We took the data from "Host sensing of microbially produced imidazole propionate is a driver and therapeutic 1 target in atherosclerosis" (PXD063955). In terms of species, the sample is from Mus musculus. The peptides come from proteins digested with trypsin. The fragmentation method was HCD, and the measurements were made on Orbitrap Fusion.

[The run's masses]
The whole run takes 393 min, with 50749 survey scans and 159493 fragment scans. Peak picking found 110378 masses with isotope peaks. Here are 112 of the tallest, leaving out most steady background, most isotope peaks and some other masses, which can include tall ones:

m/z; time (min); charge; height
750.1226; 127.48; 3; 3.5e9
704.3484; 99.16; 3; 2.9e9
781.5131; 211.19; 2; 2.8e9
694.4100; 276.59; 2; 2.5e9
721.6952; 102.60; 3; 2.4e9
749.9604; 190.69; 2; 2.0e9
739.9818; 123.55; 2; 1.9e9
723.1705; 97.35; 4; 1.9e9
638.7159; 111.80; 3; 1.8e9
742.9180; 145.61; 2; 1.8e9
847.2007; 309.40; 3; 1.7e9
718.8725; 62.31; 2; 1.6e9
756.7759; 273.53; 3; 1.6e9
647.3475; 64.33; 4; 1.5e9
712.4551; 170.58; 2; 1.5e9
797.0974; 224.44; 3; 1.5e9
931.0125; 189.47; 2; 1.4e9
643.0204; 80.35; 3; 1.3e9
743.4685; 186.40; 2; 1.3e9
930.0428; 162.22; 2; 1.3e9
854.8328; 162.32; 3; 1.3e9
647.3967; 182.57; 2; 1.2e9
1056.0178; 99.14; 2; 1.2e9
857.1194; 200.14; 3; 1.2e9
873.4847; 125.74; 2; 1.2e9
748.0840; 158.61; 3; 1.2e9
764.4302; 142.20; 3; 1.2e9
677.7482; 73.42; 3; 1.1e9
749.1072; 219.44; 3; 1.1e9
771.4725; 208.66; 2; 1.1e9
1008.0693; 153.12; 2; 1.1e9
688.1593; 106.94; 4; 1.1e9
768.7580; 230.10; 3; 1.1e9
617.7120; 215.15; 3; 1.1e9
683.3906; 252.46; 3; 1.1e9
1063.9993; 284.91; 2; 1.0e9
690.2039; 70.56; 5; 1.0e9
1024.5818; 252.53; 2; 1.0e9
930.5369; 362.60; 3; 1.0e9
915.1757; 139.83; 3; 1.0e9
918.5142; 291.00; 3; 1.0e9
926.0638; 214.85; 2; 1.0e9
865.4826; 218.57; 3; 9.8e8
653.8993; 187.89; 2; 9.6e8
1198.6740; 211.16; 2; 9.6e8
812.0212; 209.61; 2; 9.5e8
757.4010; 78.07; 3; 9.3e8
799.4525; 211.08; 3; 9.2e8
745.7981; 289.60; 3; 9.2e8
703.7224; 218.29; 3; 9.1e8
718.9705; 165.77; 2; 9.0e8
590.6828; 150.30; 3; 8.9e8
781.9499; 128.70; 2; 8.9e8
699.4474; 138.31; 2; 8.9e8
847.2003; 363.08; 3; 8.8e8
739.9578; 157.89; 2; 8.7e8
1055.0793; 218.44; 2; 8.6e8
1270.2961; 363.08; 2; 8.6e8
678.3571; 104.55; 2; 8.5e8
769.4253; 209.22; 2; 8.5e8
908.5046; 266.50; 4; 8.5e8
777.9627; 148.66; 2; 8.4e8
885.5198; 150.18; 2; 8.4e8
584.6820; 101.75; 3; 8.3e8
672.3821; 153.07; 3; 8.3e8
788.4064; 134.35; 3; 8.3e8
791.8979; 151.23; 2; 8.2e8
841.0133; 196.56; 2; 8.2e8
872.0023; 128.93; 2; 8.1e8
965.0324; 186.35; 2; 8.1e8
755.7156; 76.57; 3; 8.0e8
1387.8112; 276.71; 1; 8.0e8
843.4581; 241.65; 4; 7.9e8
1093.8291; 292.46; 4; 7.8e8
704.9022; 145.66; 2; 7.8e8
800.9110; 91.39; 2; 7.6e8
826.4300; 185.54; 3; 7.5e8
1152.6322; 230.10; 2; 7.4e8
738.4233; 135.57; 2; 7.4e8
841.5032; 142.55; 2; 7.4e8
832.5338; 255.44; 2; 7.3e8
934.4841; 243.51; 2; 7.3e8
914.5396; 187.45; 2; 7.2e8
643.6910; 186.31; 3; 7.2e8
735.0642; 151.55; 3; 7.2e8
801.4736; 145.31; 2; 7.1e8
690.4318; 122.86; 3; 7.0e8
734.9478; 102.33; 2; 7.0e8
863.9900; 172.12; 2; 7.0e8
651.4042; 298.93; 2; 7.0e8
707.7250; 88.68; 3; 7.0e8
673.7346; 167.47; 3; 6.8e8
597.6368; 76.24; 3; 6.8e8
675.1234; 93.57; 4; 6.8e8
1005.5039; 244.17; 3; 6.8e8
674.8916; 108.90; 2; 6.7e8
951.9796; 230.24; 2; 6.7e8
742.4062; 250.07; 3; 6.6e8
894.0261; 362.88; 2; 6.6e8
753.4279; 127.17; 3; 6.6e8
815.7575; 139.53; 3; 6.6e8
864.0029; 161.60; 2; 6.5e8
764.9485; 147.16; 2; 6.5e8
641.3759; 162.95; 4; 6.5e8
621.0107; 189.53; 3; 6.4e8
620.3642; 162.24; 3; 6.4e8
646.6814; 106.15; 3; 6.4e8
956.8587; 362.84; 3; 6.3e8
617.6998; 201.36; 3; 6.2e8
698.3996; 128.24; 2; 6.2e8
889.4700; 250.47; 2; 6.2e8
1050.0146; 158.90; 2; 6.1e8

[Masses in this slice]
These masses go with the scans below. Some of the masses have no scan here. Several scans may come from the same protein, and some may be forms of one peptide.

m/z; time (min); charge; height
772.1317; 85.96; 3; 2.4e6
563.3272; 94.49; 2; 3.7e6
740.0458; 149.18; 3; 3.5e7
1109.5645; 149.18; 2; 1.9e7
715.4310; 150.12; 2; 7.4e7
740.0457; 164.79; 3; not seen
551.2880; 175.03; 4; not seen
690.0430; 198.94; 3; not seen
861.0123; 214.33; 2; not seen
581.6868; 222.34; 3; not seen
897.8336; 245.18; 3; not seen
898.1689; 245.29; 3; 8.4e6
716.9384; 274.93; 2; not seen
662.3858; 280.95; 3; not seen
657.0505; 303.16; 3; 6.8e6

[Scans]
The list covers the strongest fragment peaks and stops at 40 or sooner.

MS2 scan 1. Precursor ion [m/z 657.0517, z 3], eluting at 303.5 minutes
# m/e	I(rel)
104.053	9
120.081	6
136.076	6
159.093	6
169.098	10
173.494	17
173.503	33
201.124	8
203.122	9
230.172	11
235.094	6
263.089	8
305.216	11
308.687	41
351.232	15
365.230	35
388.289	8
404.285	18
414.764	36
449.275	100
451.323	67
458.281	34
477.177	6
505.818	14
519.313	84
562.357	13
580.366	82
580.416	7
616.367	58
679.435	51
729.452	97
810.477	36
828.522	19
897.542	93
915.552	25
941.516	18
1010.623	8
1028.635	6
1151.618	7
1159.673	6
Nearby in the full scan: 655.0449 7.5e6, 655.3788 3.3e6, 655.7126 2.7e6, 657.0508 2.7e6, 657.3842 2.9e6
Possible sequences:
1. [TMTpro]-VDPLVSLMMVEK[TMTpro], probability 0.99
Source protein: 26S proteasome regulatory subunit 8 (Psmc5, P62196)
Fragment annotation: imm(M) (104.053), SL internal (201.124), MM-CO internal (235.094), MM internal (263.089), intact tag (305.216), b1 (404.285), y1 (451.323), b2 (519.313), y2-H2O (562.357), y2 (580.366), b3 (616.367), y3 (679.435), b4 (729.452), y4 (810.477), b5 (828.522), b6-H2O (897.542), b6 (915.552), y5 (941.516), b7-H2O (1010.623), b7 (1028.635), b8 (1159.673)

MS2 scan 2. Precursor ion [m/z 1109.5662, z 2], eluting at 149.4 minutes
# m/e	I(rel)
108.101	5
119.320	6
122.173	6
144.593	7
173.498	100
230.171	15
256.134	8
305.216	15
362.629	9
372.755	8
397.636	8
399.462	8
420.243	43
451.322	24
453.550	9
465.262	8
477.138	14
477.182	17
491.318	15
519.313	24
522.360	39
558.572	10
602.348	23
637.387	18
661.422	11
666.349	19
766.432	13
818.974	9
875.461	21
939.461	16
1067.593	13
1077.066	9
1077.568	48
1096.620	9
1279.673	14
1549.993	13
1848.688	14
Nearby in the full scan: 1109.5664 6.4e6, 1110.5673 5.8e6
Possible sequences:
1. [TMTpro]-DVM[Oxidation]IC[Carbamidomethyl]PDTSLEDAK[TMTpro], probability 0.99
Source protein: Parkinson disease protein 7 homolog (Park7, Q99LX0)
Fragment annotation: intact tag (305.216), b1 (420.243), y1 (451.322), a2 (491.318), b2 (519.313), y2 (522.360), b3-CH4SO (602.348), y3 (637.387), b3 (666.349), y4 (766.432), b5-CH4SO (875.461), b5 (939.461), y7 (1067.593), p-CH4SO²⁺ (1077.568), y9 (1279.673)

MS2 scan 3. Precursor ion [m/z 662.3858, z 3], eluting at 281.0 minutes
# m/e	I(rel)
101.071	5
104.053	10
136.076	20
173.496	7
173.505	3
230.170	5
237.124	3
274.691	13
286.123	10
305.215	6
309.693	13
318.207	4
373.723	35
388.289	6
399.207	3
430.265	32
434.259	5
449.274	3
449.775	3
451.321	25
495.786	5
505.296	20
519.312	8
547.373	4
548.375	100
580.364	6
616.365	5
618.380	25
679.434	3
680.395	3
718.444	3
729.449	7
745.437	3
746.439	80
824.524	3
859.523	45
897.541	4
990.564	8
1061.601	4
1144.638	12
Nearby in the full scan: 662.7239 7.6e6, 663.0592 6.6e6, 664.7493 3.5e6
Against scan 1, the neutral mass is about 16.00 Da heavier. The peaks in common include that scan's b2, b3, b4, y1, y2 and y3.
Possible sequences:
1. [TMTpro]-VDPLVSLMM[Oxidation]VEK[TMTpro], probability 0.55
2. [TMTpro]-VDPLVSLM[Oxidation]MVEK[TMTpro], probability 0.30
Too few site-determining ions to place the modification firmly.
Source protein: 26S proteasome regulatory subunit 8 (Psmc5, P62196)
Fragment annotation (top candidate): imm(M) (104.053), intact tag (305.215), y1 (451.321), b2 (519.312), y2 (580.364), b3 (616.365), y3 (679.434), b4 (729.449), b6-H2O (897.541)
Likely co-fragmented peptide: [TMTpro]-EALQLMATYLPK[TMTpro] (3+, m/z 662.72): b2 (505.296), y2 (548.375), b3 (618.380), b4 (746.439), y4 (824.524), b5 (859.523), b6 (990.564), b7 (1061.601)

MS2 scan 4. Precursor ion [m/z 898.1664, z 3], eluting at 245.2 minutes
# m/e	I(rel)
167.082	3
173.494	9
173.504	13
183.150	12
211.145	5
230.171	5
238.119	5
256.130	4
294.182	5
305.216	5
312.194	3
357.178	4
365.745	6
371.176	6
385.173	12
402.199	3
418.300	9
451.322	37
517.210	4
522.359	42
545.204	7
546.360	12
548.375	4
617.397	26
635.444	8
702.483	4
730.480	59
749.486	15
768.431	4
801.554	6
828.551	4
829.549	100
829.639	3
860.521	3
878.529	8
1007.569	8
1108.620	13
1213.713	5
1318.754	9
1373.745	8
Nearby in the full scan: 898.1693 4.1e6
Possible sequences:
1. [TMTpro]-LQALVPSAEC[Carbamidomethyl]PITEENLAK[TMTpro] picked at isotope +1, probability 0.99
Source protein: Germinal-center associated nuclear protein (Mcm3ap, Q9WUU9)
Fragment annotation: PI-CO internal (183.150), PI internal (211.145), PSA-H2O internal (238.119), PSA internal (256.130), PIT-H2O internal (294.182), intact tag (305.216), PIT internal (312.194), ENL internal (357.178), C[Carbamidomethyl]PI internal (371.176), PSAE internal (385.173), b1 (418.300), y1 (451.322), y2 (522.359), PSAEC[Carbamidomethyl] internal (545.204), b2 (546.360), b3 (617.397), y3 (635.444), a4 (702.483), b4 (730.480), y4 (749.486), a5 (801.554), b5 (829.549), y5-H2O (860.521), y5 (878.529), y6 (1007.569), y7 (1108.620), b9 (1213.713), y9 (1318.754), b10 (1373.745)

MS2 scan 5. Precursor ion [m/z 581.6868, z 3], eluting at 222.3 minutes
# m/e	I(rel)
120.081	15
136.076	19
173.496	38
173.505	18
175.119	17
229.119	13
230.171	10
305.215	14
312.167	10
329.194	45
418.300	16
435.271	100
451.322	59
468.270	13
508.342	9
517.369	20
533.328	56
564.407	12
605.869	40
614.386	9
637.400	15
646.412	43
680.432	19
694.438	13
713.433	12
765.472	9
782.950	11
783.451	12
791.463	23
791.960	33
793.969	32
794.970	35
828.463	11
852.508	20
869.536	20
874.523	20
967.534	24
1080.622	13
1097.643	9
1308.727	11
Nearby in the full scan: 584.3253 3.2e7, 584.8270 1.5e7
Possible sequences:
1. [TMTpro]-IDILDSALLRPGR, probability 0.99
Source protein: 26S proteasome regulatory subunit 8 (Psmc5, P62196)
Fragment annotation: y1 (175.119), DI internal (229.119), intact tag (305.215), y3-NH3 (312.167), y3 (329.194), b1 (418.300), y8²⁺ (435.271), y4-NH3 (468.270), b2 (533.328), y11²⁺ (605.869), b3 (646.412), y6-NH3 (694.438), y7-NH3 (765.472), y8-NH3 (852.508), y8 (869.536), b5 (874.523), y9-NH3 (967.534), y10-NH3 (1080.622), y10 (1097.643), y12-NH3 (1308.727)

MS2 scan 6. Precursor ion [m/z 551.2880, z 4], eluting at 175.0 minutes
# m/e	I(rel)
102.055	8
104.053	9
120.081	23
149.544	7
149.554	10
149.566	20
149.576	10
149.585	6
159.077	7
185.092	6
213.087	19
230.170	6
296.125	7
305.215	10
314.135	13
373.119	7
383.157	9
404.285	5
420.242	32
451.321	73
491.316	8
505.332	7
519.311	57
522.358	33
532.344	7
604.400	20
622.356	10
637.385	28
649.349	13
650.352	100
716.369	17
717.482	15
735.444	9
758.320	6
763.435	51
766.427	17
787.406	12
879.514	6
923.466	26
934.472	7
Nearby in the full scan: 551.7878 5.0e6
Relative to scan 2, this peptide measures about 15.99 Da lighter. Recurring here: that scan's b1, b2, y1, y2, y3 and y4. Shifted by that mass: scan 2's b3 to 650.352, b5 to 923.466.
Possible sequences:
1. [TMTpro]-DVMIC[Carbamidomethyl]PDTSLEDAK[TMTpro], probability 0.99
Source protein: Parkinson disease protein 7 homolog (Park7, Q99LX0)
Fragment annotation: imm(E) (102.055), imm(M) (104.053), PD-CO internal (185.092), PD internal (213.087), PDT-H2O internal (296.125), intact tag (305.215), PDT internal (314.135), C[Carbamidomethyl]PD internal (373.119), b1 (420.242), y1 (451.321), a2 (491.316), y2-NH3 (505.332), b2 (519.311), y2 (522.358), a3 (622.356), y3 (637.385), b3 (650.352), a4 (735.444), b4 (763.435), y4 (766.427), y5 (879.514), b5 (923.466)

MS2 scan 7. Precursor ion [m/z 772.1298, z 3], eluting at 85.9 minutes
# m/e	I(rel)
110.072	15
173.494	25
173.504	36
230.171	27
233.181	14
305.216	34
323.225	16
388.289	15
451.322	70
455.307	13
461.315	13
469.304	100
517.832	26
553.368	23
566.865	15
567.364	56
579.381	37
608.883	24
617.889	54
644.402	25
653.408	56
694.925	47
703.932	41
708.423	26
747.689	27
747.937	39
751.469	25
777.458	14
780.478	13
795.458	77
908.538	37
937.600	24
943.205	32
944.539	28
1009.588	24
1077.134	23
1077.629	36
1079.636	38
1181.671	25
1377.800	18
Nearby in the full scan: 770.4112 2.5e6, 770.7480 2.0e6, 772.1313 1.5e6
Possible sequences:
1. [TMTpro]-K[TMTpro]AEPVTATLSEQK[TMTpro], probability 0.99
Source protein: Alpha/beta-tubulin-N-acetyltransferase 9 (Nat9, Q3UG98)
Fragment annotation: intact tag (305.216), y1 (451.322), b3²⁺ (469.304), b4²⁺ (517.832), b5²⁺ (567.364), y2 (579.381), b6-H2O²⁺ (608.883), b6²⁺ (617.889), b7-H2O²⁺ (644.402), b7²⁺ (653.408), b8-H2O²⁺ (694.925), b8²⁺ (703.932), y3 (708.423), b9-H2O²⁺ (751.469), y4 (795.458), y5 (908.538), b3 (937.600), y6 (1009.588), y8 (1181.671), y10 (1377.800)

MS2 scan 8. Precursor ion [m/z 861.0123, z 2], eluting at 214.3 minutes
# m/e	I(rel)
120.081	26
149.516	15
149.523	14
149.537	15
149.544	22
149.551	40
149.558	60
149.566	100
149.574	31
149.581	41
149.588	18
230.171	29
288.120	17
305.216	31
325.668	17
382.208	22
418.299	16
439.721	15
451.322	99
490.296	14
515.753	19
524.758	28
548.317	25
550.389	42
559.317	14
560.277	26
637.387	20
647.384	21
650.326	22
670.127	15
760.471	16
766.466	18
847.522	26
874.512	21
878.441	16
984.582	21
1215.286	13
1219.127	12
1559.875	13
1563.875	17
Possible sequences:
1. [TMTpro]-GWVINPLGEK[TMTpro], probability 0.99
Source protein: Anion exchange protein 2 (Slc4a2, P13808)
Fragment annotation: intact tag (305.216), NPLG internal (382.208), y1 (451.322), b2 (548.317), y3 (637.387), b3 (647.384), b4 (760.471), y5 (847.522), b5 (874.512)

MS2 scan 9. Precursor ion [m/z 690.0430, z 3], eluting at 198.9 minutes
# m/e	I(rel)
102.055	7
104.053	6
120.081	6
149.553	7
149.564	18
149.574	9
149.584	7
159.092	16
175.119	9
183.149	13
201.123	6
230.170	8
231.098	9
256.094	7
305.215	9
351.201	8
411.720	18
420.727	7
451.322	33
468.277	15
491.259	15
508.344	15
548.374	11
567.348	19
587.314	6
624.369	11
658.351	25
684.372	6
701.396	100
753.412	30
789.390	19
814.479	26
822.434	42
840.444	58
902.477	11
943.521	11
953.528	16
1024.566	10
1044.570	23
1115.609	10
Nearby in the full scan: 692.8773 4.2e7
Possible sequences:
1. [TMTpro]-YVGESLATELPISTQR, probability 0.90
Source protein: Germinal-center associated nuclear protein (Mcm3ap, Q9WUU9)
Fragment annotation: imm(E) (102.055), y1 (175.119), SL internal (201.123), TE internal (231.098), intact tag (305.215), y6²⁺ (351.201), b1 (468.277), y4 (491.259), b2 (567.348), y5-NH3 (587.314), b3 (624.369), p-NH3³⁺ (684.372), y6 (701.396), b4 (753.412), y7 (814.479), b5-H2O (822.434), b5 (840.444), y8 (943.521), b6 (953.528), b7 (1024.566), y9 (1044.570), y10 (1115.609)

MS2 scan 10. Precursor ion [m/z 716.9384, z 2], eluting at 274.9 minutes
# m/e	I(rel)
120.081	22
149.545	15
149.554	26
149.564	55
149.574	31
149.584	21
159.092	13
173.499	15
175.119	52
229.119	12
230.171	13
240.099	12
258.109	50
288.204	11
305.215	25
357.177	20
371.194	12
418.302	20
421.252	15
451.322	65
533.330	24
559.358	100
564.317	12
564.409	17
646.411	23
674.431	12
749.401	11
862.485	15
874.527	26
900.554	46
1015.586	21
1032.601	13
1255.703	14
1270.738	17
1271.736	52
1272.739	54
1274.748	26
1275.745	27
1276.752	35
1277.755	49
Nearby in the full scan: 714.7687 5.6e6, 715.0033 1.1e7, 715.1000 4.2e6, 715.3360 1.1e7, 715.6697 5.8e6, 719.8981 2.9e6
Relative to scan 5, this peptide measures about 310.18 Da lighter. The peaks in common include that scan's b1, b2, b3, b5 and y1. Moved by the same mass: scan 5's y8 to 559.358 (y5 here).
Possible sequences:
1. [TMTpro]-IDILDSALLR, probability 0.99
Source protein: 26S proteasome regulatory subunit 8 (Psmc5, P62196)
Fragment annotation: y1 (175.119), y2 (288.204), intact tag (305.215), b1 (418.302), b2 (533.330), y5 (559.358), b3 (646.411), b5 (874.527), y8 (900.554), y9 (1015.586), b7 (1032.601)

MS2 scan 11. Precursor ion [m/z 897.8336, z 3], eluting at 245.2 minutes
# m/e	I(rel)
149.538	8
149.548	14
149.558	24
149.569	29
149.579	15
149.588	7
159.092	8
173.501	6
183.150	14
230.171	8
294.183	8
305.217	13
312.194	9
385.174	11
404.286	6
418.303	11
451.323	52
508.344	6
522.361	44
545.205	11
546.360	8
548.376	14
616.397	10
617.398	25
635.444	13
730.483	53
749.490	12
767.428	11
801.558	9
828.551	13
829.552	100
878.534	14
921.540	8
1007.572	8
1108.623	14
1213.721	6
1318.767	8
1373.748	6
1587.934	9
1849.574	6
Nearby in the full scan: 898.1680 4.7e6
Possible sequences:
1. [TMTpro]-LQALVPSAEC[Carbamidomethyl]PITEENLAK[TMTpro], probability 0.99
Source protein: Germinal-center associated nuclear protein (Mcm3ap, Q9WUU9)
Fragment annotation: PIT-H2O internal (294.183), intact tag (305.217), PIT internal (312.194), PSAE internal (385.174), b1 (418.303), y1 (451.323), y2 (522.361), PSAEC[Carbamidomethyl] internal (545.205), b2 (546.360), b3 (617.398), y3 (635.444), b4 (730.483), y4 (749.490), a5 (801.558), b5 (829.552), y5 (878.534), y6 (1007.572), y7 (1108.623), b9 (1213.721), y9 (1318.767), b10 (1373.748)

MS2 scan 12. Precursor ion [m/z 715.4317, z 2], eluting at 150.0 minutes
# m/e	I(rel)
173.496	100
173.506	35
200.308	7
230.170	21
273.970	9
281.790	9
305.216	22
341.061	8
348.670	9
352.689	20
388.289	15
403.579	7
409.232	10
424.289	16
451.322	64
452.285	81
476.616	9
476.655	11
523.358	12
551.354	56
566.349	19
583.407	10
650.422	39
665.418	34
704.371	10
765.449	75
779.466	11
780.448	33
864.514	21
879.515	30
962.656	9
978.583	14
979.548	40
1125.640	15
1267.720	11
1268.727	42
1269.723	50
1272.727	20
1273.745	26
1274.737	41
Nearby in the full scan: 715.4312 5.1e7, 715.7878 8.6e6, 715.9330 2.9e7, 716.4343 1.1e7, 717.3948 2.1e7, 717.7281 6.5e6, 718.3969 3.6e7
Possible sequences:
1. [TMTpro]-FVVDVDK[TMTpro], probability 0.99
Source protein: 26S proteasome regulatory subunit 8 (Psmc5, P62196)
Fragment annotation: intact tag (305.216), a1 (424.289), y1 (451.322), b1 (452.285), a2 (523.358), b2 (551.354), y2 (566.349), b3 (650.422), y3 (665.418), b4 (765.449), y4 (780.448), b5 (864.514), y5 (879.515), y6 (978.583), b6 (979.548)

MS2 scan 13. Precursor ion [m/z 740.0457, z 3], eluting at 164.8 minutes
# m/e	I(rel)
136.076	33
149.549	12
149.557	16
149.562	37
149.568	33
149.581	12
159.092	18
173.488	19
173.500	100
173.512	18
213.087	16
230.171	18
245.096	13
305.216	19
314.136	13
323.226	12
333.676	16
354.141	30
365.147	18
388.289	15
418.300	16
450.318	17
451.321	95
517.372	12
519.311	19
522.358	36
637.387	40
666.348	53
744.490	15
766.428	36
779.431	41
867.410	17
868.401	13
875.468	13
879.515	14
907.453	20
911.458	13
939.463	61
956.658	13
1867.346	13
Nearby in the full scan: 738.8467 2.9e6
Same neutral mass as scan 2, in a different charge state, but 15 min later. The peaks in common include scan 2's b2, b3, b5, y1, y2, y3 and y4.
Possible sequences:
1. [TMTpro]-DVM[Oxidation]IC[Carbamidomethyl]PDTSLEDAK[TMTpro], probability 0.99
Source protein: Parkinson disease protein 7 homolog (Park7, Q99LX0)
Fragment annotation: intact tag (305.216), PDT internal (314.136), y1 (451.321), b2 (519.311), y2 (522.358), y3 (637.387), b3 (666.348), y4 (766.428), b4 (779.431), b5-CH4SO (875.468), y5 (879.515), b5 (939.463)

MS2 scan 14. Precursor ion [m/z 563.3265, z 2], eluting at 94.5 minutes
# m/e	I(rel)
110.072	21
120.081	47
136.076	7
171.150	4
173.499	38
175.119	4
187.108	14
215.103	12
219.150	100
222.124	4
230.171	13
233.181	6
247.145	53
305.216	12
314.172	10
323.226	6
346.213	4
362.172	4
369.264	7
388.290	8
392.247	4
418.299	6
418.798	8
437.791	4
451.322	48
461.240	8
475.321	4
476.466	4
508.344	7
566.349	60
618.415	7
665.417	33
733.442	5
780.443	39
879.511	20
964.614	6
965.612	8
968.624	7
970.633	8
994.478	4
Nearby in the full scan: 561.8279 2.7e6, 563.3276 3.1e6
Relative to scan 12, the neutral mass is about 304.21 Da lighter. The peaks in common include scan 12's y1, y2, y3, y4 and y5. Shifted by that mass: scan 12's b2 to 247.145, b3 to 346.213, b4 to 461.240.
Possible sequences:
1. FVVDVDK[TMTpro], probability 0.98
Source protein: 26S proteasome regulatory subunit 8 (Psmc5, P62196)
Fragment annotation: imm(F) (120.081), VD-CO internal (187.108), VD internal (215.103), a2 (219.150), b2 (247.145), intact tag (305.216), VVD internal (314.172), b3 (346.213), y1 (451.322), b4 (461.240), y2 (566.349), y3 (665.417), y4 (780.443), y5 (879.511)

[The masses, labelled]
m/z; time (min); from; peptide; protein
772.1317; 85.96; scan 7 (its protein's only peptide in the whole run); [TMTpro]-K[TMTpro]AEPVTATLSEQK[TMTpro]; Nat9 (rests on one peptide)
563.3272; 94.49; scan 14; FVVDVDK[TMTpro]; Psmc5
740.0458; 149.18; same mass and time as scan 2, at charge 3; [TMTpro]-DVM[Oxidation]IC[Carbamidomethyl]PDTSLEDAK[TMTpro]; Park7
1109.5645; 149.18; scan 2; [TMTpro]-DVM[Oxidation]IC[Carbamidomethyl]PDTSLEDAK[TMTpro]; Park7
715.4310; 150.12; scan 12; [TMTpro]-FVVDVDK[TMTpro]; Psmc5
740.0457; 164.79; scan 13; [TMTpro]-DVM[Oxidation]IC[Carbamidomethyl]PDTSLEDAK[TMTpro]; Park7
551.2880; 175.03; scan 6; [TMTpro]-DVMIC[Carbamidomethyl]PDTSLEDAK[TMTpro]; Park7
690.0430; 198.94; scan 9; [TMTpro]-YVGESLATELPISTQR; Mcm3ap
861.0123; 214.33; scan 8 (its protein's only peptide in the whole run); [TMTpro]-GWVINPLGEK[TMTpro]; Slc4a2 (rests on one peptide)
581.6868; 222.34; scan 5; [TMTpro]-IDILDSALLRPGR; Psmc5
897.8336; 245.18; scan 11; [TMTpro]-LQALVPSAEC[Carbamidomethyl]PITEENLAK[TMTpro]; Mcm3ap
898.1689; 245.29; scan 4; [TMTpro]-LQALVPSAEC[Carbamidomethyl]PITEENLAK[TMTpro] picked at isotope +1; Mcm3ap
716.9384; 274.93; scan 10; [TMTpro]-IDILDSALLR; Psmc5
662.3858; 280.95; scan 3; [TMTpro]-VDPLVSLMM[Oxidation]VEK[TMTpro] (site uncertain); Psmc5
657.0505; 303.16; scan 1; [TMTpro]-VDPLVSLMMVEK[TMTpro]; Psmc5

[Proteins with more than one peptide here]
- Scans 1, 3, 5, 10, 12 and 14: 4 peptides of 26S proteasome regulatory subunit 8 (Psmc5, P62196). These scans cover residues 95-101, 131-142 and 298-310 of its 406 residues.
- Scans 4, 9 and 11: 2 peptides of Germinal-center associated nuclear protein (Mcm3ap, Q9WUU9). These scans cover residues 982-997 and 1268-1286 of its 1971 residues.